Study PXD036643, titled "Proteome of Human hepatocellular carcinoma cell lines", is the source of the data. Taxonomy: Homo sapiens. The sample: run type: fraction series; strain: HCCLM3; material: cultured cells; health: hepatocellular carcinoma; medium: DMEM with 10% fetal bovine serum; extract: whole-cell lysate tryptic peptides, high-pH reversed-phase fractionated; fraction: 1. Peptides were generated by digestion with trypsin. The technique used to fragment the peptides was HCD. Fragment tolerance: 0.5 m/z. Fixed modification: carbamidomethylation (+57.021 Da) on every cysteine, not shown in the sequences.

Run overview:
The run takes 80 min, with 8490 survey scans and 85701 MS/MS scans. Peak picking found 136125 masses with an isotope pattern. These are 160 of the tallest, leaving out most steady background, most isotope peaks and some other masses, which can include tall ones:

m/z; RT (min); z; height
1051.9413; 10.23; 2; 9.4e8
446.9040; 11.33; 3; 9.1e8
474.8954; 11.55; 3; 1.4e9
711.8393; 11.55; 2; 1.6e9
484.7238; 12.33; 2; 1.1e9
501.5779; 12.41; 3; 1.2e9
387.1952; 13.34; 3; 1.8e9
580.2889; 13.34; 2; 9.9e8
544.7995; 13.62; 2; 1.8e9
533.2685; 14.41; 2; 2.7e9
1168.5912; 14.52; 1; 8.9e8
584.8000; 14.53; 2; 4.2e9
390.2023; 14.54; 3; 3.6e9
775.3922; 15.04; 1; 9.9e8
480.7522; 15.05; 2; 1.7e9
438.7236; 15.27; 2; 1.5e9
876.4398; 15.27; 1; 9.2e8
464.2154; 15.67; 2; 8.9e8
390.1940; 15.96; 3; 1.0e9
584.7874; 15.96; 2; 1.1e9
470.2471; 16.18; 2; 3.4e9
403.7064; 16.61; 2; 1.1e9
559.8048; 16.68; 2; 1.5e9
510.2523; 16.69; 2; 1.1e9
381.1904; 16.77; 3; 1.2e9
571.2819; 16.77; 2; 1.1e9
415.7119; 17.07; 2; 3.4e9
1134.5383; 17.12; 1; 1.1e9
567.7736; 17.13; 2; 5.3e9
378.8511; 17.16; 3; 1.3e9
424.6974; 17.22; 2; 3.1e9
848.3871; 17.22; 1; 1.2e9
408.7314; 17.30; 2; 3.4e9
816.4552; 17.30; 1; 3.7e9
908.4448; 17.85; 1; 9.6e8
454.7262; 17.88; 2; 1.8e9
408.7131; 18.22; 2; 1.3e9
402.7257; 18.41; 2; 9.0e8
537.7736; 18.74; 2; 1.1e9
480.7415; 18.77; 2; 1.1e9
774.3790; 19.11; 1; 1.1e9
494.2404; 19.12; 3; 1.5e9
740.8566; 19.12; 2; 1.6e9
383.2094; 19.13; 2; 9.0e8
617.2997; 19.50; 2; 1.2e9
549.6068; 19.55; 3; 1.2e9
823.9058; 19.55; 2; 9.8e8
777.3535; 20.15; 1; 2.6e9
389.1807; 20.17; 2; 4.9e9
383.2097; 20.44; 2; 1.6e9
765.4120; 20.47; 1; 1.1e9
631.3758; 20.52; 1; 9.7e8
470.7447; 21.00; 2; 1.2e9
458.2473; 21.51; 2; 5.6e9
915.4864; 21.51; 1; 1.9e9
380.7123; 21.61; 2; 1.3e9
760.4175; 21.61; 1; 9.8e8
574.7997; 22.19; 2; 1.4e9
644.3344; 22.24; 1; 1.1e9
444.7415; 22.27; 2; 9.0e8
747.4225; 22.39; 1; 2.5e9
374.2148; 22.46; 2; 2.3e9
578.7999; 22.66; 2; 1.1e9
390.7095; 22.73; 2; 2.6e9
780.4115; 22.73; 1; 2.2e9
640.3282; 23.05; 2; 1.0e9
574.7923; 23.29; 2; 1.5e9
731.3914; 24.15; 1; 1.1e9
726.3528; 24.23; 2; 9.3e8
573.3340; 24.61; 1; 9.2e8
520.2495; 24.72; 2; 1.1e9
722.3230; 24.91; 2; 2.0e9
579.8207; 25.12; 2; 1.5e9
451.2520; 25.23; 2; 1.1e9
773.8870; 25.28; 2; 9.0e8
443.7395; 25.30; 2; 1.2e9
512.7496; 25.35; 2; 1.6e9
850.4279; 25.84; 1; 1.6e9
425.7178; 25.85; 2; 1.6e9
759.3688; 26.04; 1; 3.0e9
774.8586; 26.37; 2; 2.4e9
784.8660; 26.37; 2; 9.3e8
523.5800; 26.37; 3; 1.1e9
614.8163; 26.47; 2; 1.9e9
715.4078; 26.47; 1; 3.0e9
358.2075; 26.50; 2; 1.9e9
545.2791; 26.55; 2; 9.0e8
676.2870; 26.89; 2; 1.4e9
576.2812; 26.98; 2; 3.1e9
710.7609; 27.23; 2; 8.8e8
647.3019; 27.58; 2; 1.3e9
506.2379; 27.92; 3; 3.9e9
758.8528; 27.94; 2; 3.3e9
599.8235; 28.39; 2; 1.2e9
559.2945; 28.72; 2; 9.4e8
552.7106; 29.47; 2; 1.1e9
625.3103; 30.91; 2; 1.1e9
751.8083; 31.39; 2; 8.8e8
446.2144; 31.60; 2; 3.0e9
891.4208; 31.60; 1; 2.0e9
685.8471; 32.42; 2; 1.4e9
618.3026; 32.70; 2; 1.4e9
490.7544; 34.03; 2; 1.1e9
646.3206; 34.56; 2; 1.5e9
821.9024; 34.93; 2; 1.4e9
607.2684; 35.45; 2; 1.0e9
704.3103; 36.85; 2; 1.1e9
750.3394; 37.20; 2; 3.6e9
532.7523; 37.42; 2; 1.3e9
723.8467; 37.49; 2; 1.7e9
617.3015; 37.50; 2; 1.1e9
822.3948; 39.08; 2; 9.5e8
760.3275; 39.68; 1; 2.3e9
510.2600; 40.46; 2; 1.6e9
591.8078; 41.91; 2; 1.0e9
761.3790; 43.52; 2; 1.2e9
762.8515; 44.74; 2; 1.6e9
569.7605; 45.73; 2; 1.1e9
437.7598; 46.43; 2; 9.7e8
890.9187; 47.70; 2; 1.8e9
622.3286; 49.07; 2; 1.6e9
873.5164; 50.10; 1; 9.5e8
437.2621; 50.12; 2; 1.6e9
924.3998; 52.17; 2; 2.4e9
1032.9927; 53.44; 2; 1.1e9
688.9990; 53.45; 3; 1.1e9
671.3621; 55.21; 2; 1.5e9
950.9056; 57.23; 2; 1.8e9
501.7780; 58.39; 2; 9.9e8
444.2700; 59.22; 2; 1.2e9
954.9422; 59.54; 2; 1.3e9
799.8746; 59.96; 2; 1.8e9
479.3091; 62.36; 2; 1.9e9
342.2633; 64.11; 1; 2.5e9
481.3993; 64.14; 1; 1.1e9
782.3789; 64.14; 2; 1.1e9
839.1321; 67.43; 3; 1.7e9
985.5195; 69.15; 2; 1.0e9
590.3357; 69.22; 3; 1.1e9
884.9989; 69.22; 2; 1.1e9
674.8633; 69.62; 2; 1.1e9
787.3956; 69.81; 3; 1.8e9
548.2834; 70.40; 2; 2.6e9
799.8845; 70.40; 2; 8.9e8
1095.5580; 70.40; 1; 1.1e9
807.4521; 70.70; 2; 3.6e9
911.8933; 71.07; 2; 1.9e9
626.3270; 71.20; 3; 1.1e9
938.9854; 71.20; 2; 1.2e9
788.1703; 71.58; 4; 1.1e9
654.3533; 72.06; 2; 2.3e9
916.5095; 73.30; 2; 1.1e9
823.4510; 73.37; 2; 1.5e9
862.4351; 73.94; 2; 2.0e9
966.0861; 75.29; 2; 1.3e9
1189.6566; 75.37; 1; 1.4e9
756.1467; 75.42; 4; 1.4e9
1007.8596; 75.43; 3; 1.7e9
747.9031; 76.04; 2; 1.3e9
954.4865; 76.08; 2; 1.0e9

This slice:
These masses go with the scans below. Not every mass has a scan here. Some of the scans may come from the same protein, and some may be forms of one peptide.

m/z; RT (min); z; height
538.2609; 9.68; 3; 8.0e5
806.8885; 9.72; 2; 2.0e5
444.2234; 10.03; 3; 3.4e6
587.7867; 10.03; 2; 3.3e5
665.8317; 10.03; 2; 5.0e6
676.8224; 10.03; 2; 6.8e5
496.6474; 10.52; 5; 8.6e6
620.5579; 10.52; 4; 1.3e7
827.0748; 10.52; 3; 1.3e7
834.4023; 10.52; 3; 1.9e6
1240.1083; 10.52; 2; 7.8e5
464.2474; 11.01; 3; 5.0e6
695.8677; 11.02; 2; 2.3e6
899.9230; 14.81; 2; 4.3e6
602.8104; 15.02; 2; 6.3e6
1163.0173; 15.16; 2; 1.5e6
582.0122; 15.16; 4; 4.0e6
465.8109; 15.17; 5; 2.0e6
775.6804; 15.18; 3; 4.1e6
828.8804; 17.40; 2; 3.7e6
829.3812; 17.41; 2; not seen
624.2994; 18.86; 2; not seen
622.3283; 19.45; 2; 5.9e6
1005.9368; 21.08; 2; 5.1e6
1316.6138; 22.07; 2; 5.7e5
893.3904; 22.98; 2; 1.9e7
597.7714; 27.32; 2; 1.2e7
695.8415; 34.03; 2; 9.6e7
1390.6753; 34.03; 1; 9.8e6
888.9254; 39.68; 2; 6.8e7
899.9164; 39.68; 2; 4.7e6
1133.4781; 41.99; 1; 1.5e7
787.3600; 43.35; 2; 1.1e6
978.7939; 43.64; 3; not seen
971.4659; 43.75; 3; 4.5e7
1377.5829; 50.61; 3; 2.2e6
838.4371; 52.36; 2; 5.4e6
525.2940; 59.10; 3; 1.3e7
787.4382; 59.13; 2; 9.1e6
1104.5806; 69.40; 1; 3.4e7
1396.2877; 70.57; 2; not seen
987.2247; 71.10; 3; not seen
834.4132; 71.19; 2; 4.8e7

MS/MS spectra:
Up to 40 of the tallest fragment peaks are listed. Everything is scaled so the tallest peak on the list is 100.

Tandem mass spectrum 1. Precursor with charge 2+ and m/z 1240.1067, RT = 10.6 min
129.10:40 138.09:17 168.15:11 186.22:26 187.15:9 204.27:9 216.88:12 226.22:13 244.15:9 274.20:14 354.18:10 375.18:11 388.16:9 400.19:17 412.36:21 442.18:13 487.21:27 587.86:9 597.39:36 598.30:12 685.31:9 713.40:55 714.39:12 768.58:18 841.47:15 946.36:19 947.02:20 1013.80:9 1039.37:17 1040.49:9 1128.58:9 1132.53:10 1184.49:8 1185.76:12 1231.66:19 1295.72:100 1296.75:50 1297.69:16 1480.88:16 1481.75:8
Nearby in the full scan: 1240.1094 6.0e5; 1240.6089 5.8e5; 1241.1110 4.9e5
Sequences that fit: {"SEGEGKPQGEGKPASQAKPESQPR": "99%"}
Source protein: Transcription elongation factor A protein-like 3 (TCEAL3, Q969E4)
Peaks accounted for: 216.88 b2, 274.20 b3, 375.18 a4, 400.19 y3, 442.18 b5-H2O, 487.21 y4, 685.31 b7, 713.40 y6, 714.39 y6+i, 841.47 y7, 1039.37 b11-NH3 or y20²⁺, 1132.53 y22²⁺, 1184.49 b12, 1295.72 y12, 1296.75 y12+i, 1480.88 y14, 1481.75 y14+i

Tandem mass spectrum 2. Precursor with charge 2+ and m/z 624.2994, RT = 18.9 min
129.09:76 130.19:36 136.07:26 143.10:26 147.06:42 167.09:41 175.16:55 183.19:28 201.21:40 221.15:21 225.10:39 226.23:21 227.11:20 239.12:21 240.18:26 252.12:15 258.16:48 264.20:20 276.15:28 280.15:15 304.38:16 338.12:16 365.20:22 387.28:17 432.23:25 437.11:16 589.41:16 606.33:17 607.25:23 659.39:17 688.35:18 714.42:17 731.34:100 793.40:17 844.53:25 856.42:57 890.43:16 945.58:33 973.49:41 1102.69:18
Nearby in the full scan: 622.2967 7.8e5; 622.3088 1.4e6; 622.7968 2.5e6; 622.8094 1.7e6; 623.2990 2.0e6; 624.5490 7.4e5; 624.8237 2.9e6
Sequences that fit: {"EVEPAACSGTVK": "90%"}
Source protein: INO80 complex subunit D (INO80D, Q53TQ3)
Peaks accounted for: 129.09 y1-H2O, 147.06 y1, 201.21 a2, 387.28 y4-NH3, 437.11 b4-H2O, 793.40 y8, 844.53 b8, 890.43 y9

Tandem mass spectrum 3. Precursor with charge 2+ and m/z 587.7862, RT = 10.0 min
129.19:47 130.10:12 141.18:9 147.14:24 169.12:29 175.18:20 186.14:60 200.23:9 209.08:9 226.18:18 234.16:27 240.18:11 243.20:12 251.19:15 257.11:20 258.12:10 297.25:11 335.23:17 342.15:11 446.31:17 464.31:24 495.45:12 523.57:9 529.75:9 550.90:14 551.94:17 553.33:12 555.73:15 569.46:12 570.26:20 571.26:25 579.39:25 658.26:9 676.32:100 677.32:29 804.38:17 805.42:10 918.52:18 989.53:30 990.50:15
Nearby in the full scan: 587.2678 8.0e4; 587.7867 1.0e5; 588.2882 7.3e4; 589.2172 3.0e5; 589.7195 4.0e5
Sequences that fit: {"GQANKPDETSK": "99%"}
Source protein: Zinc finger protein 638 (ZNF638, Q14966)
Peaks accounted for: 129.19 y1-H2O, 147.14 y1, 169.12 b2-NH3, 186.14 b2, 234.16 y2, 240.18 b3-NH3, 257.11 b3, 335.23 y3, 446.31 y4-H2O, 464.31 y4, 495.45 y9²⁺, 676.32 y6, 677.32 y6+i, 804.38 y7, 805.42 y7+i, 918.52 y8, 989.53 y9, 990.50 y9+i

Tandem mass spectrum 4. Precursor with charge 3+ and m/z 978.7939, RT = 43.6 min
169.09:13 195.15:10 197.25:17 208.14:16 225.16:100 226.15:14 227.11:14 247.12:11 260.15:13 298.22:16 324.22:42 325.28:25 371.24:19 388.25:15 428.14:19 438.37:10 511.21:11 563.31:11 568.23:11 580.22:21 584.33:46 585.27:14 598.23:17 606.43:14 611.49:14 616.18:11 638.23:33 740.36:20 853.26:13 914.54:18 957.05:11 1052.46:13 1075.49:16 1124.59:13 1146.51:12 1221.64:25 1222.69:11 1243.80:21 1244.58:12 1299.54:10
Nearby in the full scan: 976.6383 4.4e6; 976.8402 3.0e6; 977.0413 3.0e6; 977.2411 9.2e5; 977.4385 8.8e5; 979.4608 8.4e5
Sequences that fit: {"SHVEDGDIAGAPASSPEAPPAEQDPVQLK with a sodium ion in place of a proton (+21.982 Da) (unlocalised)": "40%"}
Source protein: Ribosome-binding protein 1 (RRBP1, Q9P2E9), if the peptide is right
Peaks accounted for: 225.16 b2, 260.15 y2, 324.22 b3, 371.24 y3-NH3, 388.25 y3, 568.23 b5, 584.33 y5, 585.27 y5+i, 611.49 y11²⁺, 740.36 b7, 853.26 b8, 1052.46 b11, 1124.59 y10, 1146.51 y23-H2O²⁺, 1221.64 y11, 1222.69 y11+i

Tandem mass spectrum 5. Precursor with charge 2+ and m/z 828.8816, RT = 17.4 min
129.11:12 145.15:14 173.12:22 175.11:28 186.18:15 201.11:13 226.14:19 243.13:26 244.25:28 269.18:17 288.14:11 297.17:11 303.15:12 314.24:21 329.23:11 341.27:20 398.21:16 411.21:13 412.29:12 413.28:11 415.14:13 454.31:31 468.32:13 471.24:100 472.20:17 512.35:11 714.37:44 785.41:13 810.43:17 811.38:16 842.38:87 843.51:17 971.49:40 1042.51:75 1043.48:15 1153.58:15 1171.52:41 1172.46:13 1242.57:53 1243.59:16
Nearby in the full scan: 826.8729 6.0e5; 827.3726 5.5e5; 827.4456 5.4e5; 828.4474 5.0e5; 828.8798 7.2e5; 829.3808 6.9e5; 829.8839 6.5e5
Sequences that fit: {"TAGGQAEAEGAGGEPGAAR": "99%"}
Source protein: Nucleotide sugar transporter SLC35D2 (SLC35D2, Q76EJ3)
Peaks accounted for: 145.15 a2, 173.12 b2, 175.11 y1, 269.18 b4-H2O, 398.21 b5-NH3, 415.14 b5, 468.32 b6-H2O, 471.24 y5, 472.20 y5+i, 714.37 y8, 785.41 y9, 842.38 y10, 843.51 y10+i, 971.49 y11, 1042.51 y12, 1043.48 y12+i, 1153.58 y13-H2O, 1171.52 y13, 1172.46 y13+i, 1242.57 y14, 1243.59 y14+i

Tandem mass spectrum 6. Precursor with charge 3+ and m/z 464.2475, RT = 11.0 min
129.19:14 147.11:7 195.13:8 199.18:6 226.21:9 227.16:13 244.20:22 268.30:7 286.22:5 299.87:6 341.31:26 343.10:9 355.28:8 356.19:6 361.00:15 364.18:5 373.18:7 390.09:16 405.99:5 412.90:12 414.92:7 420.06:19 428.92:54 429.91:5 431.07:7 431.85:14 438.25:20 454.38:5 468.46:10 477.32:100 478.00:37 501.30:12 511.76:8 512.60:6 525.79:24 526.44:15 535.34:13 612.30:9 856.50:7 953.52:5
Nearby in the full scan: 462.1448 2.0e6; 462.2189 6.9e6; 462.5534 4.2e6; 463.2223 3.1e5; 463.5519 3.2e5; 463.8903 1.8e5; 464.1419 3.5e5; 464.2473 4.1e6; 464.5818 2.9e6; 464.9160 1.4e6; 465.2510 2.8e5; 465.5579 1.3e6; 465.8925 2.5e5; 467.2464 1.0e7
Sequences that fit: {"RESKPEEPPPPK": "99%"}
Source protein: Menin (MEN1, O00255)
Peaks accounted for: 129.19 a1 or y1-H2O, 147.11 y1, 226.21 y2-H2O, 227.16 y2-NH3, 244.20 y2, 286.22 b2, 299.87 b5²⁺, 341.31 y3, 364.18 b6²⁺, 373.18 b3, 428.92 b7²⁺, 438.25 y4, 468.46 b8-H2O²⁺, 477.32 b8²⁺, 501.30 b4, 525.79 b9²⁺, 535.34 y5, 856.50 b7, 953.52 b8

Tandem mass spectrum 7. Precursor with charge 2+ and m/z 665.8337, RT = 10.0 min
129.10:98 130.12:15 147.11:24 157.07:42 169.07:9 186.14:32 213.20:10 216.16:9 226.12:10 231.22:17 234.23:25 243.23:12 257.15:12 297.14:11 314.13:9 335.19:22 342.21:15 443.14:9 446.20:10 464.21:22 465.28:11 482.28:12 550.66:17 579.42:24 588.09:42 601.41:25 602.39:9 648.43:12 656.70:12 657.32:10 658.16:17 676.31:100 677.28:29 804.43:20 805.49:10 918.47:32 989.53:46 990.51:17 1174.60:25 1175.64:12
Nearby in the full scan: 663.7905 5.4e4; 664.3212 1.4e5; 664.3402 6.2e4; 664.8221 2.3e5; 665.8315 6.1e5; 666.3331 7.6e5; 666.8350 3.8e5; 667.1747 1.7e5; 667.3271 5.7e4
Against scan 3, this peptide measures about 156.10 Da heavier. The two peak together, so the shorter may have broken off the longer in the ion source. Shared peaks include that scan's y1, y2, y3, y4, y6, y7, y8 and y9. Shifted by that mass: scan 3's b2 to 342.21 (b4 here).
Sequences that fit: {"GVGQANKPDETSK": "99%"}
Source protein: Zinc finger protein 638 (ZNF638, Q14966)
Peaks accounted for: 129.10 a2, 147.11 y1, 157.07 b2, 186.14 a3, 216.16 y2-H2O, 234.23 y2, 314.13 a4, 335.19 y3, 342.21 b4, 446.20 y4-H2O, 464.21 y4, 579.42 y5, 588.09 y11²⁺, 656.70 p-H2O²⁺, 676.31 y6, 677.28 y6+i, 804.43 y7, 805.49 y7+i, 918.47 y8, 989.53 y9, 990.51 y9+i, 1174.60 y11, 1175.64 y11+i

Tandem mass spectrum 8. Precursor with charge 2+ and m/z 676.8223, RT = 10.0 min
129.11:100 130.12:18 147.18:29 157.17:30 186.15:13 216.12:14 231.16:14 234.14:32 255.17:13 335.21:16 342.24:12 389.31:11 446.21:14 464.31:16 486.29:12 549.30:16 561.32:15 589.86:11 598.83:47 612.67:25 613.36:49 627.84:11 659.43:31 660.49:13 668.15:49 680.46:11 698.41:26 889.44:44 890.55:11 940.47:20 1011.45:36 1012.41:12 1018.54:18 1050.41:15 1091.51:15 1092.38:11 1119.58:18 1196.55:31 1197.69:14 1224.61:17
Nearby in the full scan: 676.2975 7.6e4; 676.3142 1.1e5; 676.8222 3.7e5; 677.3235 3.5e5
Compared with scan 7, the neutral mass is about 21.98 Da heavier. Recurring here: scan 7's b2, b4, y1, y2, y3 and y4. Moved by the same mass, divided by the ion's charge: scan 7's y6 to 698.41, y8 to 940.47, y9 to 1011.45, y11 to 1196.55, y11²⁺ to 598.83.
Sequences that fit: {"GVGQANKPDETSK with a sodium ion in place of a proton (+21.982 Da) (unlocalised)": "90%"}
Source protein: Zinc finger protein 638 (ZNF638, Q14966)
Peaks accounted for: 129.11 a2, 147.18 y1, 157.17 b2, 186.15 a3, 216.12 y2-H2O, 234.14 y2, 335.21 y3, 342.24 b4, 446.21 y4-H2O, 464.31 y4, 561.32 y10-H2O²⁺, 589.86 y11-H2O²⁺, 598.83 y11²⁺, 668.15 p-H2O²⁺, 698.41 y6, 889.44 b9, 890.55 b9+i, 940.47 y8, 1011.45 y9, 1012.41 y9+i, 1018.54 b10, 1091.51 a11, 1119.58 b11, 1196.55 y11, 1197.69 y11+i

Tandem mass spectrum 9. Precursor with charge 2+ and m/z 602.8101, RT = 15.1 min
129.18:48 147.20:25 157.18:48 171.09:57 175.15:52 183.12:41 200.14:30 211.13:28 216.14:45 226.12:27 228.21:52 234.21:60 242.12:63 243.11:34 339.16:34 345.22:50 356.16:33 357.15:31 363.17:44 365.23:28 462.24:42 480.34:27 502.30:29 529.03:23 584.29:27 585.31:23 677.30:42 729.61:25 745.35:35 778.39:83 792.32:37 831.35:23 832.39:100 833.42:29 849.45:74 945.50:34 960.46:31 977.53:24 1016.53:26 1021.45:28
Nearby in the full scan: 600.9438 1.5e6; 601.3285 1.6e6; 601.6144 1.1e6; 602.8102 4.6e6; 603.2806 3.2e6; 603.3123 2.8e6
Sequences that fit: {"LNQATSQVESK": "99%"}
Source protein: Ribosome-binding protein 1 (RRBP1, Q9P2E9)
Peaks accounted for: 129.18 y1-H2O, 147.20 y1, 200.14 a2, 211.13 b2-NH3, 228.21 b2, 234.21 y2, 339.16 b3-NH3 or y6²⁺, 356.16 b3, 363.17 y3, 462.24 y4, 480.34 y9-H2O²⁺, 677.30 y6, 778.39 y7, 831.35 y8-H2O, 849.45 y8, 977.53 y9

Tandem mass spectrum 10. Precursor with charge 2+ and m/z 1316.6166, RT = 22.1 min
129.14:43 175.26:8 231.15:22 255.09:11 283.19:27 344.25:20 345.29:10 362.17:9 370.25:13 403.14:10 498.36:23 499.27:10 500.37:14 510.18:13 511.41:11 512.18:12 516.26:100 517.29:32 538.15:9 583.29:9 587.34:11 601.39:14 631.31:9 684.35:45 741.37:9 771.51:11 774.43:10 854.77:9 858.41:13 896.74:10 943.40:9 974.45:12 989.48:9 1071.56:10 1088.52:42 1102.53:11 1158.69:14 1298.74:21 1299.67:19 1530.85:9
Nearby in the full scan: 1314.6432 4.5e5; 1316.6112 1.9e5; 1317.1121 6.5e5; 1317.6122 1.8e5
Sequences that fit: {"TEIKEEEDQPSTSATQSSPAPGQSK": "99%"}
Source protein: Histone acetyltransferase p300 (EP300, Q09472)
Peaks accounted for: 129.14 y1-H2O, 231.15 b2, 344.25 b3, 362.17 y3, 498.36 y5-H2O, 516.26 y5, 517.29 y5+i, 583.29 b5-H2O, 587.34 y6, 601.39 b5, 684.35 y7, 771.51 y8, 858.41 y9, 974.45 b8, 1102.53 b9, 1158.69 y12, 1530.85 y16

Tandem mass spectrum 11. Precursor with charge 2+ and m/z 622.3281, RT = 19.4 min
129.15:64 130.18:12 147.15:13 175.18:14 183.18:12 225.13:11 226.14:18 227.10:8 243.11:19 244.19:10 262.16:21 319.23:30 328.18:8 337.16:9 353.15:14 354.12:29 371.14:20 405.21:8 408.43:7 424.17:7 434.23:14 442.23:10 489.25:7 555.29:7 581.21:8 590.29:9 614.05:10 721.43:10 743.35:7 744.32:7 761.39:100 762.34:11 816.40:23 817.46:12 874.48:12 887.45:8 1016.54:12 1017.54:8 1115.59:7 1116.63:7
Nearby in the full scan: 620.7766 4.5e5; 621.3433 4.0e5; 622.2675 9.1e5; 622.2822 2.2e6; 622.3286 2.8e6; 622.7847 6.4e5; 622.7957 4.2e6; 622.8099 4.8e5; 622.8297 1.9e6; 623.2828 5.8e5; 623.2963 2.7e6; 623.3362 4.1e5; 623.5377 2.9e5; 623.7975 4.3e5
Sequences that fit: {"KVEAPETNIDK": "99%"}
Source protein: Zinc finger CCCH domain-containing protein 11A (ZC3H11A, O75152)
Peaks accounted for: 129.15 y1-H2O, 147.15 y1, 262.16 y2, 489.25 y4, 590.29 y5, 816.40 y7, 817.46 y7+i, 887.45 y8, 1016.54 y9, 1017.54 y9+i, 1115.59 y10

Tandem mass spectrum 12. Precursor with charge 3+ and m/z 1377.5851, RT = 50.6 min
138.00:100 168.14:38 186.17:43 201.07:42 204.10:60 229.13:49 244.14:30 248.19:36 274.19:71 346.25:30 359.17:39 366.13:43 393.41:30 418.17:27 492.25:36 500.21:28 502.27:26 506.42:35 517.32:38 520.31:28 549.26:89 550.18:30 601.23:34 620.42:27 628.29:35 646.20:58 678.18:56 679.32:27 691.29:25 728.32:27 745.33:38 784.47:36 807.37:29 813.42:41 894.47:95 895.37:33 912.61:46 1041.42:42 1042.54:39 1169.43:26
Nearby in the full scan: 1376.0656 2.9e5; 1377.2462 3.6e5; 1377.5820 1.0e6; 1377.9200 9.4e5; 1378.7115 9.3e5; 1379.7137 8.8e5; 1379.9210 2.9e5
Sequences that fit: {"VESSENVPSPTHPPVVINAADDDEDDDDQFSEEGDETK isolated at M+2": "90%"}
Source protein: Zinc finger CCCH domain-containing protein 11A (ZC3H11A, O75152)
Peaks accounted for: 201.07 a2, 229.13 b2, 248.19 y2, 492.25 y4, 549.26 y5, 550.18 y5+i, 628.29 b6-H2O, 646.20 b6, 678.18 y6, 679.32 y6+i, 691.29 y12-H2O²⁺, 728.32 b7-NH3, 745.33 b7, 807.37 y7, 894.47 y8, 895.37 y8+i, 1041.42 y9, 1169.43 y10

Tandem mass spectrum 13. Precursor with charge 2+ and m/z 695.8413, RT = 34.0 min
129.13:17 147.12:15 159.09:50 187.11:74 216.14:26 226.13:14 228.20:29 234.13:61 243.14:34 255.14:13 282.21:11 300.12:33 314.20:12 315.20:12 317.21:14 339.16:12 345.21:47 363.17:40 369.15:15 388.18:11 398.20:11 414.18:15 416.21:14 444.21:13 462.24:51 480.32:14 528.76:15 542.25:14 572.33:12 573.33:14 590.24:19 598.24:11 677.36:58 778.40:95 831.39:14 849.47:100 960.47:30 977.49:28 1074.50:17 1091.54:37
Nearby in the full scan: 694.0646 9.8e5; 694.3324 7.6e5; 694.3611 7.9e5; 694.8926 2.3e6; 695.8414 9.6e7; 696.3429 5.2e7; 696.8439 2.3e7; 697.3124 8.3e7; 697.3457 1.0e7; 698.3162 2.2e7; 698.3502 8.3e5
Against scan 9, the neutral mass is about 186.06 Da heavier. The peaks in common include scan 9's y1, y2, y3, y4, y6, y7, y8 and y9. Shifted by that mass: scan 9's b2 to 414.18 (b4 here), b3 to 542.25 (b5 here).
Sequences that fit: {"DALNQATSQVESK": "99%"}
Source protein: Ribosome-binding protein 1 (RRBP1, Q9P2E9)
Peaks accounted for: 129.13 y1-H2O, 147.12 y1, 159.09 a2, 187.11 b2, 216.14 y2-H2O, 234.13 y2, 282.21 b3-H2O, 300.12 b3, 339.16 y6²⁺, 345.21 y3-H2O, 363.17 y3, 414.18 b4, 416.21 y8-H2O²⁺, 444.21 y4-H2O, 462.24 y4, 480.32 y9-H2O²⁺, 542.25 b5, 572.33 y5-H2O, 573.33 y5-NH3, 590.24 y5, 677.36 y6, 778.40 y7, 831.39 y8-H2O, 849.47 y8, 960.47 y9-NH3, 977.49 y9, 1074.50 y10-NH3, 1091.54 y10

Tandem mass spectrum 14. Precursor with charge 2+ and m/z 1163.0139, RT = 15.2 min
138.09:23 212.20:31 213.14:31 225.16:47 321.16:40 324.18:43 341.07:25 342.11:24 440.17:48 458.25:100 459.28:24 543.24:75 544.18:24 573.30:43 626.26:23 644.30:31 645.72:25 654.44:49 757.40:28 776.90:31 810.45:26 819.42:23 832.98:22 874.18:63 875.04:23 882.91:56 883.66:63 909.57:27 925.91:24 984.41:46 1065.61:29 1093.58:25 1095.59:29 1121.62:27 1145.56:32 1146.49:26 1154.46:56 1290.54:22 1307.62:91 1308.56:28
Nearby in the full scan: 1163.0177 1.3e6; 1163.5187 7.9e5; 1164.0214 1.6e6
Sequences that fit: {"QTESDPDADRTTLNHADHSSK": "90%"}
Source protein: EH domain-binding protein 1 (EHBP1, Q8NDI1)
Peaks accounted for: 212.20 b2-H2O, 213.14 b2-NH3, 321.16 y3, 341.07 b3-H2O, 458.25 y4, 459.28 y4+i, 543.24 b5-H2O, 573.30 y5, 626.26 y6-H2O, 644.30 y6, 776.90 y14²⁺, 882.91 y16²⁺, 984.41 y18²⁺, 1154.46 p-H2O²⁺

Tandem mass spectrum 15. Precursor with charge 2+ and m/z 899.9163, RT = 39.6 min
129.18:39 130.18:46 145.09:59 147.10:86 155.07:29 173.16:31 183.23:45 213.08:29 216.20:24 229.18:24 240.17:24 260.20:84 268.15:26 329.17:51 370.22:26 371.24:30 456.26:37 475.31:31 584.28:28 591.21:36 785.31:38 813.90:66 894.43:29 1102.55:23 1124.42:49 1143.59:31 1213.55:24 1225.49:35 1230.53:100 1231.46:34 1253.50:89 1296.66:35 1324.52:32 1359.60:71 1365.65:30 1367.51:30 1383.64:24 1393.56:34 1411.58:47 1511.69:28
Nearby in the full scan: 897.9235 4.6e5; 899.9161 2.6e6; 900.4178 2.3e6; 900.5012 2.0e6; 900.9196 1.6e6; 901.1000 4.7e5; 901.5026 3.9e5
Sequences that fit: {"TAGPLESSETEEASQLK with a sodium ion in place of a proton (+21.982 Da); the site is not settled": "90%"}
Source protein: Ribosome-binding protein 1 (RRBP1, Q9P2E9)
Peaks accounted for: 129.18 y1-H2O, 145.09 a2, 147.10 y1, 155.07 b2-H2O, 173.16 b2, 213.08 b3-NH3, 260.20 y2, 370.22 y3-H2O, 371.24 y3-NH3, 475.31 y4, 785.31 y14²⁺, 813.90 y15²⁺, 894.43 b9, 1124.42 b11, 1143.59 y10, 1213.55 y11-NH3, 1230.53 y11, 1231.46 y11+i, 1253.50 b12, 1324.52 b13, 1359.60 y12, 1383.64 a14, 1393.56 b14-H2O, 1411.58 b14, 1511.69 a15

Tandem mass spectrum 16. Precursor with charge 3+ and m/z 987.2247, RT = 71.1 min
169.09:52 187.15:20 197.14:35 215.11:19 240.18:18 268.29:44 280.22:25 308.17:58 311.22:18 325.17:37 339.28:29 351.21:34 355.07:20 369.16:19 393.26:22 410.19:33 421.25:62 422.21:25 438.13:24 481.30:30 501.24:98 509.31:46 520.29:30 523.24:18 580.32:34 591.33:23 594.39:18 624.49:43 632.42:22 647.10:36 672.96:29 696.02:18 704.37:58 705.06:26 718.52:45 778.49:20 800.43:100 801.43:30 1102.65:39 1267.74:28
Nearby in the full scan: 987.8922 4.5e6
Sequences that fit: {"APAVAVAPTPVQPPIIVAPVATVPAMPQEK": "90%"}
Source protein: Ribosome-binding protein 1 (RRBP1, Q9P2E9)
Peaks accounted for: 169.09 b2, 240.18 b3, 311.22 a4, 339.28 b4, 393.26 b5-NH3, 410.19 b5, 481.30 a6, 501.24 y4, 509.31 b6, 580.32 b7, 632.42 y5, 778.49 b9, 800.43 y7, 801.43 y7+i, 1102.65 b12, 1267.74 y12

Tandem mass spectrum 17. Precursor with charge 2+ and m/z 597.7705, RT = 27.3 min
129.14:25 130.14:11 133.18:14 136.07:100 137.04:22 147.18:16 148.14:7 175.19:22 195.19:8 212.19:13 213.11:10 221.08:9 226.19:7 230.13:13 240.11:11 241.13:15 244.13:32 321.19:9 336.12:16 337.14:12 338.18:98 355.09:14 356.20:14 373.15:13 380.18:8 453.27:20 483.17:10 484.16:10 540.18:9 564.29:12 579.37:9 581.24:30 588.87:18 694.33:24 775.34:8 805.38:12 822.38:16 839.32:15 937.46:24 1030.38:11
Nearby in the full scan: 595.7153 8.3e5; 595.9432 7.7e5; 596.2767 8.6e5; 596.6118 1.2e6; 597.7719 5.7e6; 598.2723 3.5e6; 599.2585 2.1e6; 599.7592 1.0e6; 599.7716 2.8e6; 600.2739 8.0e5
Sequences that fit: {"QEDQLQDYR": "99%"}
Source protein: Protein GOLM2 (GOLM2, Q6P4E1)
Peaks accounted for: 136.07 Imm-Y, 175.19 y1, 230.13 a2, 240.11 b2-H2O, 241.13 b2-NH3, 321.19 y2-NH3, 338.18 y2, 355.09 b3-H2O, 373.15 b3, 453.27 y3, 483.17 b4-H2O, 484.16 b4-NH3, 564.29 y4-NH3, 581.24 y4, 588.87 p-H2O²⁺, 694.33 y5, 805.38 y6-NH3, 822.38 y6, 839.32 b7-H2O, 937.46 y7

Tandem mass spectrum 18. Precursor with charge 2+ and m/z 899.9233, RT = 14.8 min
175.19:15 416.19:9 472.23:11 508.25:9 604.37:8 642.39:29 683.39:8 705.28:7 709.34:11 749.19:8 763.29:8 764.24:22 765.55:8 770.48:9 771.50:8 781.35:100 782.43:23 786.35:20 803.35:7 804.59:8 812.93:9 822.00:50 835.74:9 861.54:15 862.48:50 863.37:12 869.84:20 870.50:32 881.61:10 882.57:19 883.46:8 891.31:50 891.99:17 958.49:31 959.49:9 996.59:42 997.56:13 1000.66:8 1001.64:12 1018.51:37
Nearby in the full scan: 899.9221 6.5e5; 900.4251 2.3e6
Sequences that fit: {"RGEEGHDPKEPEQLR plus a sodium ion in place of a proton (+21.982 Da), site not determined": "40%"}
Source protein: Heterogeneous nuclear ribonucleoprotein A3 (HNRNPA3, P51991), if the peptide is right
Peaks accounted for: 175.19 y1, 416.19 y3, 472.23 b4, 642.39 y5, 683.39 b12-H2O²⁺, 763.29 b7-H2O, 764.24 b7-NH3, 781.35 b7, 782.43 b7+i, 812.93 b14²⁺ or y14-H2O²⁺, 822.00 y14²⁺, 891.31 p-H2O²⁺, 1018.51 y8

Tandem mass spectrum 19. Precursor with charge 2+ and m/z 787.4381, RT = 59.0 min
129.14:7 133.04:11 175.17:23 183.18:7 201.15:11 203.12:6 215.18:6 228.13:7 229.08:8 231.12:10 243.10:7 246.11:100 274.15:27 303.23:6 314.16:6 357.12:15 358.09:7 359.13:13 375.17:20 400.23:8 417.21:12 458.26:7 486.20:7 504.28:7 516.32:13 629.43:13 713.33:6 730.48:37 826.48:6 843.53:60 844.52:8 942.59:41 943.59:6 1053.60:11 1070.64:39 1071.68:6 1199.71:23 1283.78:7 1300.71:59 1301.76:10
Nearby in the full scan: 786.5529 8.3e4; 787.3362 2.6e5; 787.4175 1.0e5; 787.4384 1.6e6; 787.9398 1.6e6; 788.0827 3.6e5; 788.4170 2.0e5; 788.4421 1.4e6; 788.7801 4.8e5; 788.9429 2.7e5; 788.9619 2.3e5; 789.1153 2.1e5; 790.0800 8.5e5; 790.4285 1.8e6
Sequences that fit: {"CITEQVLTLVNKR": "99%"}
Source protein: Dolichyl-diphosphooligosaccharide--protein glycosyltransferase subunit 1 (RPN1, P04843)
Peaks accounted for: 133.04 a1, 175.17 y1, 246.11 a2, 274.15 b2, 303.23 y2, 357.12 b3-H2O, 375.17 b3, 400.23 y3-NH3, 417.21 y3, 486.20 b4-H2O, 504.28 b4, 516.32 y4, 629.43 y5, 730.48 y6, 843.53 y7, 942.59 y8, 943.59 y8+i, 1053.60 y9-NH3, 1070.64 y9, 1071.68 y9+i, 1199.71 y10, 1283.78 y11-NH3, 1300.71 y11, 1301.76 y11+i

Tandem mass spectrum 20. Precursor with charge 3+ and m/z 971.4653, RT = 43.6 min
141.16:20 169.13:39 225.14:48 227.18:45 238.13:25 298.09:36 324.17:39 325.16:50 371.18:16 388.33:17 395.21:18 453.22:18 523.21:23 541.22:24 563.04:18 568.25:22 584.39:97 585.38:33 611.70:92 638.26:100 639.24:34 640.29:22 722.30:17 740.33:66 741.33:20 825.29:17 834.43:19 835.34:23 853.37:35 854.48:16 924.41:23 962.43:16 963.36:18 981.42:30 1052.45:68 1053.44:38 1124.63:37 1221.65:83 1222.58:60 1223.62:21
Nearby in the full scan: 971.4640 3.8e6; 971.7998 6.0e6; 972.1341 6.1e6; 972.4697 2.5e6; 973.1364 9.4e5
Sequences that fit: {"SHVEDGDIAGAPASSPEAPPAEQDPVQLK": "90%"}
Source protein: Ribosome-binding protein 1 (RRBP1, Q9P2E9)
Peaks accounted for: 225.14 b2, 227.18 b4²⁺, 324.17 b3, 388.33 y3, 453.22 b4, 563.04 y10²⁺, 568.25 b5, 584.39 y5, 585.38 y5+i, 722.30 b7-H2O, 740.33 b7, 741.33 b7+i, 825.29 a8, 835.34 b8-H2O, 853.37 b8, 854.48 b8+i, 924.41 b9, 963.36 b10-H2O, 981.42 b10, 1052.45 b11, 1053.44 b11+i, 1124.63 y10, 1221.65 y11, 1222.58 y11+i

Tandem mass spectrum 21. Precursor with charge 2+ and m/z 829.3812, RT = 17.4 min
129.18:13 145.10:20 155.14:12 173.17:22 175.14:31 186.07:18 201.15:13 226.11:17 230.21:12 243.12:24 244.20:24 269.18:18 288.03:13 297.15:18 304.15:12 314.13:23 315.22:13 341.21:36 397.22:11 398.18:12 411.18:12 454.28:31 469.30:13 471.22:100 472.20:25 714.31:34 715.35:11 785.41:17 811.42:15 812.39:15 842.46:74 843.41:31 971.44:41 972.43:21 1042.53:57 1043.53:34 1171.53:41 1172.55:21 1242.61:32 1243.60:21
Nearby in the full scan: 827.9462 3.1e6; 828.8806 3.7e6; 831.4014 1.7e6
Sequences that fit: {"TAGGQAEAEGAGGEPGAAR isolated at M+1": "99%"}
Source protein: Nucleotide sugar transporter SLC35D2 (SLC35D2, Q76EJ3)
Peaks accounted for: 145.10 a2, 155.14 b2-H2O, 173.17 b2, 175.14 y1, 230.21 b3, 269.18 b4-H2O, 397.22 b5-H2O, 398.18 b5-NH3, 454.28 y5-NH3, 469.30 b6-NH3, 471.22 y5, 472.20 y5+i, 714.31 y8, 715.35 y8+i, 785.41 y9, 842.46 y10, 843.41 y10+i, 971.44 y11, 972.43 y11+i, 1042.53 y12, 1043.53 y12+i, 1171.53 y13, 1172.55 y13+i, 1242.61 y14, 1243.60 y14+i

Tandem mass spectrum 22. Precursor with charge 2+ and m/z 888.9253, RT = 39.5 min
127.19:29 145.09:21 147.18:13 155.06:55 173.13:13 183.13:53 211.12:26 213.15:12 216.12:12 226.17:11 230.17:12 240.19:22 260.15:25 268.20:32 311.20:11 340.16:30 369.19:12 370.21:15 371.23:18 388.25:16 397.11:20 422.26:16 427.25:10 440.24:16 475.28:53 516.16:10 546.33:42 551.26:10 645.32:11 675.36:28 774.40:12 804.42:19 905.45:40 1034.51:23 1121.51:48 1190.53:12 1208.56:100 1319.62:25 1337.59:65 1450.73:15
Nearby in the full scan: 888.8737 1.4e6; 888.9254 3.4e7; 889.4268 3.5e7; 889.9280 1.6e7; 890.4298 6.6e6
Relative to scan 15, this peptide measures about 21.98 Da lighter. Shared peaks include scan 15's b2, y1, y2 and y4. Moved by the same mass, divided by the ion's charge: scan 15's y10 to 1121.51, y11 to 1208.56, y12 to 1337.59, y14²⁺ to 774.40.
Sequences that fit: {"TAGPLESSETEEASQLK": "99%"}
Source protein: Ribosome-binding protein 1 (RRBP1, Q9P2E9)
Peaks accounted for: 145.09 a2, 147.18 y1, 155.06 b2-H2O, 173.13 b2, 230.17 b3, 260.15 y2, 370.21 y3-H2O, 371.23 y3-NH3, 388.25 y3, 422.26 b5-H2O, 440.24 b5, 475.28 y4, 546.33 y5, 551.26 b6-H2O, 675.36 y6, 774.40 y14²⁺, 804.42 y7, 905.45 y8, 1034.51 y9, 1121.51 y10, 1190.53 y11-H2O, 1208.56 y11, 1319.62 y12-H2O, 1337.59 y12, 1450.73 y13

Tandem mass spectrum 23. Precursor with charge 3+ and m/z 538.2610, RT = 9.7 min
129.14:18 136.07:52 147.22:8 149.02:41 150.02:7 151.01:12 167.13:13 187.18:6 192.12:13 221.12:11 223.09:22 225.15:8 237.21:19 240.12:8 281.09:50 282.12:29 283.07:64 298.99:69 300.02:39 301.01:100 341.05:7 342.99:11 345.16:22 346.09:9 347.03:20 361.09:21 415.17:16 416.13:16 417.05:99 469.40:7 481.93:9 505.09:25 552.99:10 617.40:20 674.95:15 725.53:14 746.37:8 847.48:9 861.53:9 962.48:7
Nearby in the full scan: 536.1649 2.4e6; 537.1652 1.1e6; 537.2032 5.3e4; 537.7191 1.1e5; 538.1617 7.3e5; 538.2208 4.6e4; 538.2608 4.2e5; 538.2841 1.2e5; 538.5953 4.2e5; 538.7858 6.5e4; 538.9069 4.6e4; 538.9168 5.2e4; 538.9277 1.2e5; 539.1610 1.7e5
Sequences that fit: {"YTDEKETEGSKPTK": "99%"}
Source protein: Shugoshin 1 (SGO1, Q5FBB7)
Peaks accounted for: 129.14 y1-H2O, 136.07 Imm-Y, 147.22 y1, 237.21 a2 or y4²⁺, 281.09 y5²⁺, 283.07 y8³⁺, 345.16 y3, 552.99 y10²⁺, 617.40 y6, 725.53 y13²⁺, 746.37 y7, 847.48 y8

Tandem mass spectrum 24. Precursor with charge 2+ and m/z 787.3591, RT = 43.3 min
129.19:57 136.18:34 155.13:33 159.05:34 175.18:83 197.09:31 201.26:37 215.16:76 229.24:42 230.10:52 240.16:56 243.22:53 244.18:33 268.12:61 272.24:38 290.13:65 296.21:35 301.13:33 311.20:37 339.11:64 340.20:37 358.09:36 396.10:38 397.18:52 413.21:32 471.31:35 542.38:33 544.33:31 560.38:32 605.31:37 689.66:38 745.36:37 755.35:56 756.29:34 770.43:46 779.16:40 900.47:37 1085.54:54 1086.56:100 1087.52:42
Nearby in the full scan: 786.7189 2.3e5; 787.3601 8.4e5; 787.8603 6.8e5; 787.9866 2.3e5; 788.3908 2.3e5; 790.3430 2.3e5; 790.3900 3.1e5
Sequences that fit: {"GGDAGMPGIEENDLAK": "90%"}
Source protein: Protein GOLM2 (GOLM2, Q6P4E1)
Peaks accounted for: 129.19 y1-H2O, 230.10 b3, 301.13 b4, 358.09 b5, 560.38 y5, 1085.54 y10

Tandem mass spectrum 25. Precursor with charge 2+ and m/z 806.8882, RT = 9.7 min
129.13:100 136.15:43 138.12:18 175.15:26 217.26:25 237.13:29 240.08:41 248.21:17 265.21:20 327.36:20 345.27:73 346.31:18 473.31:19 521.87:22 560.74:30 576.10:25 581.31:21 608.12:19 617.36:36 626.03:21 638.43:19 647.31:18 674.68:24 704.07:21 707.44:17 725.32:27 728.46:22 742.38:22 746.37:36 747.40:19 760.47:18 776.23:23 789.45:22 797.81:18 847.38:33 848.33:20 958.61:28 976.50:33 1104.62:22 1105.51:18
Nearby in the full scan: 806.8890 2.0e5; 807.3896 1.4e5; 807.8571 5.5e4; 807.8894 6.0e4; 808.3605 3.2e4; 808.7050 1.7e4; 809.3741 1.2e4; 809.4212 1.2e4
The same neutral mass as scan 23, in a different charge state and at about the same time. Recurring here: that scan's y3, y6, y7 and y8.
Sequences that fit: {"YTDEKETEGSKPTK": "99%"}
Source protein: Shugoshin 1 (SGO1, Q5FBB7)
Peaks accounted for: 129.13 y1-H2O, 237.13 a2, 248.21 y2, 265.21 b2, 345.27 y3, 473.31 y4, 617.36 y6, 728.46 y7-H2O, 746.37 y7, 747.40 y7+i, 797.81 p-H2O²⁺, 847.38 y8, 848.33 y8+i, 976.50 y9, 1104.62 y10, 1105.51 y10+i

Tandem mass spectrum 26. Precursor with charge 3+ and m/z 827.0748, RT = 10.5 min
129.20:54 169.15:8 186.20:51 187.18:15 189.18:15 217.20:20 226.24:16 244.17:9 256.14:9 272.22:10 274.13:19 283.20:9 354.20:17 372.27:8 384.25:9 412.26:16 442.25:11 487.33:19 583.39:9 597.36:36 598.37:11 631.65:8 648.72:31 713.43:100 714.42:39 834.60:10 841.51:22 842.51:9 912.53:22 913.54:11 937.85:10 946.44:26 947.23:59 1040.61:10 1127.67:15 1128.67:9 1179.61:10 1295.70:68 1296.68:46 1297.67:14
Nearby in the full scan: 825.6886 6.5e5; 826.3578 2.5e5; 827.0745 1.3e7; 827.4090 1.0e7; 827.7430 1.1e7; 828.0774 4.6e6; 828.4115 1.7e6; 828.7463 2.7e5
Same neutral mass as scan 1, in a different charge state and at about the same time. Recurring here: that scan's b2, b3, y4, y6, y7 and y12.
Sequences that fit: {"SEGEGKPQGEGKPASQAKPESQPR": "90%"}
Source protein: Transcription elongation factor A protein-like 3 (TCEAL3, Q969E4)
Peaks accounted for: 189.18 a2, 217.20 b2, 244.17 y4²⁺, 256.14 b3-H2O, 272.22 y2, 274.13 b3, 442.25 b5-H2O, 487.33 y4, 631.65 y18³⁺, 648.72 y12²⁺, 713.43 y6, 714.42 y6+i, 841.51 y7, 842.51 y7+i, 912.53 y8, 913.54 y8+i, 946.44 y18²⁺, 1040.61 y9, 1127.67 y10, 1128.67 y10+i, 1295.70 y12, 1296.68 y12+i

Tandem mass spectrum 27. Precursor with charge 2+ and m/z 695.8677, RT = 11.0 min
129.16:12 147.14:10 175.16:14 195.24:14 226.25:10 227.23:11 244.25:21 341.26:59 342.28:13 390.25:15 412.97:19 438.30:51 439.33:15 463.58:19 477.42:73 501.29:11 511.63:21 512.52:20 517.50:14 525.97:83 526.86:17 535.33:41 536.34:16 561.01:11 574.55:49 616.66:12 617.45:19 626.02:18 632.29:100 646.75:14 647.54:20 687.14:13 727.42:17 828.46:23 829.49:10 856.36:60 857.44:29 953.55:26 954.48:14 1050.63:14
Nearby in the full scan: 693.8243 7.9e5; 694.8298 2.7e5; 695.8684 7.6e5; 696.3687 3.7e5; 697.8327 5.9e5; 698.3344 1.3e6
Same neutral mass as scan 6, at another charge and at about the same time. Recurring here: that scan's b8, b8²⁺, b9²⁺, y1, y2, y3, y4 and y5.
Sequences that fit: {"RESKPEEPPPPK": "99%"}
Source protein: Menin (MEN1, O00255)
Peaks accounted for: 129.16 a1 or y1-H2O, 147.14 y1, 226.25 y2-H2O, 227.23 y2-NH3, 244.25 y2, 341.26 y3, 438.30 y4, 439.33 y4+i, 477.42 b8²⁺, 501.29 b4, 525.97 b9²⁺, 535.33 y5, 536.34 y5+i, 574.55 b10²⁺, 687.14 p-H2O²⁺, 727.42 b6, 828.46 a7, 856.36 b7, 857.44 b7+i, 953.55 b8, 954.48 b8+i, 1050.63 b9

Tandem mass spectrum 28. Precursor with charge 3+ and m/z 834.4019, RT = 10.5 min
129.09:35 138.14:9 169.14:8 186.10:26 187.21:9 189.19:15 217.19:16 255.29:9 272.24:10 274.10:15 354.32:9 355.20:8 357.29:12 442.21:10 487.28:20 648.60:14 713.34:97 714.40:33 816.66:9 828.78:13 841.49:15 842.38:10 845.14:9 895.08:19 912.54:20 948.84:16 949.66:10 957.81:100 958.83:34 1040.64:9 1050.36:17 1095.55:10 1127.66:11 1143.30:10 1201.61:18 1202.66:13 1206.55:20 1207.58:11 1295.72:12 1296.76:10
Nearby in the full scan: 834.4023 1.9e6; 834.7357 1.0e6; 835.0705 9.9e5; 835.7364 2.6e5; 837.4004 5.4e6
Relative to scan 26, the neutral mass is about 21.98 Da heavier. Recurring here: that scan's y4, y6, y7, y8, y9, y10, y12 and y12²⁺. Moved by the same mass, divided by the ion's charge: that scan's y18²⁺ to 957.81.
Sequences that fit: {"SEGEGKPQGEGKPASQAKPESQPR with a sodium ion in place of a proton (+21.982 Da); the site is not settled": "90%"}
Source protein: Transcription elongation factor A protein-like 3 (TCEAL3, Q969E4)
Peaks accounted for: 189.19 a2, 217.19 b2, 272.24 y2, 274.10 b3, 357.29 y6²⁺, 442.21 b5-H2O, 487.28 y4, 648.60 y12²⁺, 713.34 y6, 714.40 y6+i, 816.66 y15²⁺, 828.78 p-H2O³⁺, 841.49 y7, 842.38 y7+i, 845.14 y16²⁺, 895.08 b18²⁺, 912.54 y8, 957.81 y18²⁺, 1040.64 y9, 1050.36 y20²⁺, 1127.66 y10, 1143.30 y22²⁺, 1206.55 b12, 1295.72 y12, 1296.76 y12+i

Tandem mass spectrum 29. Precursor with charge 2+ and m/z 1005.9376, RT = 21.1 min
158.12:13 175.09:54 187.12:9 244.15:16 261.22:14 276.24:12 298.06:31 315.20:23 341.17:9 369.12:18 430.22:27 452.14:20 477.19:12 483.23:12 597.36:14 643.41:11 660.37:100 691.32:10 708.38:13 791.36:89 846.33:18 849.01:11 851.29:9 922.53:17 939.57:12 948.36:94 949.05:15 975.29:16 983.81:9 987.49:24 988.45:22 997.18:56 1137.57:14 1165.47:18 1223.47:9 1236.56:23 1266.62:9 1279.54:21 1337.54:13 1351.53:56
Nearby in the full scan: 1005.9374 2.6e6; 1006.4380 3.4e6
Sequences that fit: {"DAQDVQASQAEADQQQTR, carrying a sodium ion in place of a proton (+21.982 Da) at an undetermined site": "90%"}
Source protein: Ribosome-binding protein 1 (RRBP1, Q9P2E9)
Peaks accounted for: 158.12 y1-NH3, 175.09 y1, 187.12 b2, 276.24 y2, 298.06 b3-NH3, 315.20 b3, 452.14 b4, 643.41 y5-NH3, 660.37 y5, 846.33 y7, 849.01 y15²⁺, 939.57 y17-H2O²⁺, 948.36 y17²⁺ or b9-NH3, 997.18 p-H2O²⁺, 1165.47 b11, 1236.56 b12, 1351.53 b13

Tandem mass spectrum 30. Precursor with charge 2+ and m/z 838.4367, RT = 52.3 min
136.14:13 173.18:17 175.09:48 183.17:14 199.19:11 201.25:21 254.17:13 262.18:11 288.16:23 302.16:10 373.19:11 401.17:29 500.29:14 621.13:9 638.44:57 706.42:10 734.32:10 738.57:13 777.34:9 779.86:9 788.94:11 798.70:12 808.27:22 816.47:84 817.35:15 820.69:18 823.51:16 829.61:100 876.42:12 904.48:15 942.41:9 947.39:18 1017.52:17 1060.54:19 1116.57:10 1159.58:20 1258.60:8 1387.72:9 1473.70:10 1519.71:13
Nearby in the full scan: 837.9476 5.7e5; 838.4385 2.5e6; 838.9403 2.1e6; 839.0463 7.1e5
Sequences that fit: unassigned

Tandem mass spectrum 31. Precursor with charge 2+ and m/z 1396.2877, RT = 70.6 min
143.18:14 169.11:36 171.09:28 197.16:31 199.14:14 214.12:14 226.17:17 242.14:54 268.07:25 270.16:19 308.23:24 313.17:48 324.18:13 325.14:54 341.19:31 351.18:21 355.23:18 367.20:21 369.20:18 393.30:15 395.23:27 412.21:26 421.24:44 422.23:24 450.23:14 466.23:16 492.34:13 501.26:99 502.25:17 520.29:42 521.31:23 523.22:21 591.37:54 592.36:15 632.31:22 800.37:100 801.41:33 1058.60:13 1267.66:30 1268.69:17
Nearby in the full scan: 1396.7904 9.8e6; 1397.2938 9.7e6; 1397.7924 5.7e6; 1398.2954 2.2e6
Relative to scan 16, this peptide measures about 168.09 Da lighter. Shared peaks include that scan's y4, y5, y7 and y12. Shifted by that mass: that scan's b4 to 171.09 (b2 here), b5 to 242.14 (b3 here), b6 to 341.19 (b4 here), b7 to 412.21 (b5 here).
Sequences that fit: {"AVAVAPTPVQPPIIVAPVATVPAMPQEK": "90%"}
Source protein: Ribosome-binding protein 1 (RRBP1, Q9P2E9)
Peaks accounted for: 143.18 a2, 171.09 b2, 214.12 a3, 242.14 b3, 313.17 a4, 324.18 b4-NH3, 341.19 b4, 395.23 b5-NH3, 412.21 b5, 501.26 y4, 502.25 y4+i, 632.31 y5, 800.37 y7, 801.41 y7+i, 1267.66 y12, 1268.69 y12+i

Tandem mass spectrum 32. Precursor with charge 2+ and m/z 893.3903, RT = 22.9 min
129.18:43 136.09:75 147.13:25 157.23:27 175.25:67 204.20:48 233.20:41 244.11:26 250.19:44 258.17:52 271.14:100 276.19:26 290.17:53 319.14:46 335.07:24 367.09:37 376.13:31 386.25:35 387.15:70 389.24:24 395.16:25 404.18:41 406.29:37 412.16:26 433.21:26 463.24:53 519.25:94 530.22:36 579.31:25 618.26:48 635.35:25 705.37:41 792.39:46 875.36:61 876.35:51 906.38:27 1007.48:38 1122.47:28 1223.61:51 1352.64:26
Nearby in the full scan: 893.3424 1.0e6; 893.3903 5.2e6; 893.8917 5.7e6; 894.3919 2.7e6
Sequences that fit: {"VGNYETDTNSSVDQEK": "99%"}
Source protein: EH domain-binding protein 1 (EHBP1, Q8NDI1)
Peaks accounted for: 129.18 a2 or y1-H2O, 136.09 Imm-Y, 147.13 y1, 157.23 b2, 258.17 y2-H2O, 271.14 b3, 276.19 y2, 386.25 y3-H2O, 387.15 y3-NH3, 404.18 y3, 519.25 y4, 618.26 y5, 705.37 y6, 792.39 y7, 906.38 y8, 1007.48 y9, 1122.47 y10, 1223.61 y11, 1352.64 y12

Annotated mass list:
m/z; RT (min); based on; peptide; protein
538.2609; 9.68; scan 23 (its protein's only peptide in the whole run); YTDEKETEGSKPTK; SGO1 (rests on one peptide)
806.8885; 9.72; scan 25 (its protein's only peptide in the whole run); YTDEKETEGSKPTK; SGO1 (rests on one peptide)
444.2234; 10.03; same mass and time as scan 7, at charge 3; GVGQANKPDETSK; ZNF638
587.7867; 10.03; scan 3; GQANKPDETSK; ZNF638
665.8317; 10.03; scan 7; GVGQANKPDETSK; ZNF638
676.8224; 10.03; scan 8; GVGQANKPDETSK, carrying a sodium ion in place of a proton (+21.982 Da) at an undetermined site; ZNF638
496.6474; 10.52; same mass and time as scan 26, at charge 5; SEGEGKPQGEGKPASQAKPESQPR; TCEAL3
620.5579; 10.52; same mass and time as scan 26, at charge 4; SEGEGKPQGEGKPASQAKPESQPR; TCEAL3
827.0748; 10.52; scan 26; SEGEGKPQGEGKPASQAKPESQPR; TCEAL3
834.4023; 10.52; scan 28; SEGEGKPQGEGKPASQAKPESQPR, carrying a sodium ion in place of a proton (+21.982 Da) at an undetermined site; TCEAL3
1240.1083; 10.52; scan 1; SEGEGKPQGEGKPASQAKPESQPR; TCEAL3
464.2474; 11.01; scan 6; RESKPEEPPPPK; MEN1
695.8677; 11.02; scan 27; RESKPEEPPPPK; MEN1
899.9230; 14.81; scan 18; RGEEGHDPKEPEQLR + a sodium ion in place of a proton (+21.982 Da) (site open) (only a guess); HNRNPA3, if the peptide is right
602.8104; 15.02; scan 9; LNQATSQVESK; RRBP1
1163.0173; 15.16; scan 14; QTESDPDADRTTLNHADHSSK; EHBP1
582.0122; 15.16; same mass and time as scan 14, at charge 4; QTESDPDADRTTLNHADHSSK; EHBP1
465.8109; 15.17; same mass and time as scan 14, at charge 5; QTESDPDADRTTLNHADHSSK; EHBP1
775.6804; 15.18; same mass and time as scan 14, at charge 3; QTESDPDADRTTLNHADHSSK; EHBP1
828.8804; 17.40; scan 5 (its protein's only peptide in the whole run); TAGGQAEAEGAGGEPGAAR; SLC35D2 (rests on one peptide)
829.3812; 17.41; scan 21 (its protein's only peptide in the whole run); TAGGQAEAEGAGGEPGAAR isolated at M+1; SLC35D2 (rests on one peptide)
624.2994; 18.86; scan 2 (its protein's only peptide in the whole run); EVEPAACSGTVK; INO80D (rests on one peptide)
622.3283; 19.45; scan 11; KVEAPETNIDK; ZC3H11A
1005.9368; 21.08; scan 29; DAQDVQASQAEADQQQTR with a sodium ion in place of a proton (+21.982 Da); the site is not settled; RRBP1
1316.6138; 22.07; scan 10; TEIKEEEDQPSTSATQSSPAPGQSK; EP300
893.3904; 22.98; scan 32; VGNYETDTNSSVDQEK; EHBP1
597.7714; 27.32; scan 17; QEDQLQDYR; GOLM2
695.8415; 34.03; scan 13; DALNQATSQVESK; RRBP1
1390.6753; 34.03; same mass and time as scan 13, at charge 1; DALNQATSQVESK; RRBP1
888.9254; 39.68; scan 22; TAGPLESSETEEASQLK; RRBP1
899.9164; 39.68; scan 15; TAGPLESSETEEASQLK with a sodium ion in place of a proton (+21.982 Da) (unlocalised); RRBP1
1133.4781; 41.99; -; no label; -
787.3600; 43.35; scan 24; GGDAGMPGIEENDLAK; GOLM2
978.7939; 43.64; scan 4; SHVEDGDIAGAPASSPEAPPAEQDPVQLK with a sodium ion in place of a proton (+21.982 Da); the site is not settled (only a guess); RRBP1, if the peptide is right
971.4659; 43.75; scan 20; SHVEDGDIAGAPASSPEAPPAEQDPVQLK; RRBP1
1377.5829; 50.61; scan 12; VESSENVPSPTHPPVVINAADDDEDDDDQFSEEGDETK isolated at M+2; ZC3H11A
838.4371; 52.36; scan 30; no label; -
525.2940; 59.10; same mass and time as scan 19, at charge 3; CITEQVLTLVNKR; RPN1
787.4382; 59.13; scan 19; CITEQVLTLVNKR; RPN1
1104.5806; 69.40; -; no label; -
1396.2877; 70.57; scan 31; AVAVAPTPVQPPIIVAPVATVPAMPQEK; RRBP1
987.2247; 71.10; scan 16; APAVAVAPTPVQPPIIVAPVATVPAMPQEK; RRBP1
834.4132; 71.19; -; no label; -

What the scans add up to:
- Scans 3, 7 and 8: 2 peptides of Zinc finger protein 638 (ZNF638, Q14966). These scans cover residues 1366-1378 of its 1978 residues.
- Scans 9, 13, 15, 16, 20, 22, 29 and 31: 7 peptides of Ribosome-binding protein 1 (RRBP1, Q9P2E9). These scans cover residues 102-131, 807-819, 971-988, 1263-1291 and 1334-1350 of its 1410 residues. Scan 4 may belong here too.
- Scans 11 and 12: 2 peptides of Zinc finger CCCH domain-containing protein 11A (ZC3H11A, O75152). These scans cover residues 141-178 and 310-320 of its 810 residues.
- Scans 14 and 32: 2 peptides of EH domain-binding protein 1 (EHBP1, Q8NDI1). These scans cover residues 568-583 and 784-804 of its 1231 residues.
- Scans 17 and 24: 2 peptides of Protein GOLM2 (GOLM2, Q6P4E1). These scans cover residues 140-148 and 246-261 of its 436 residues.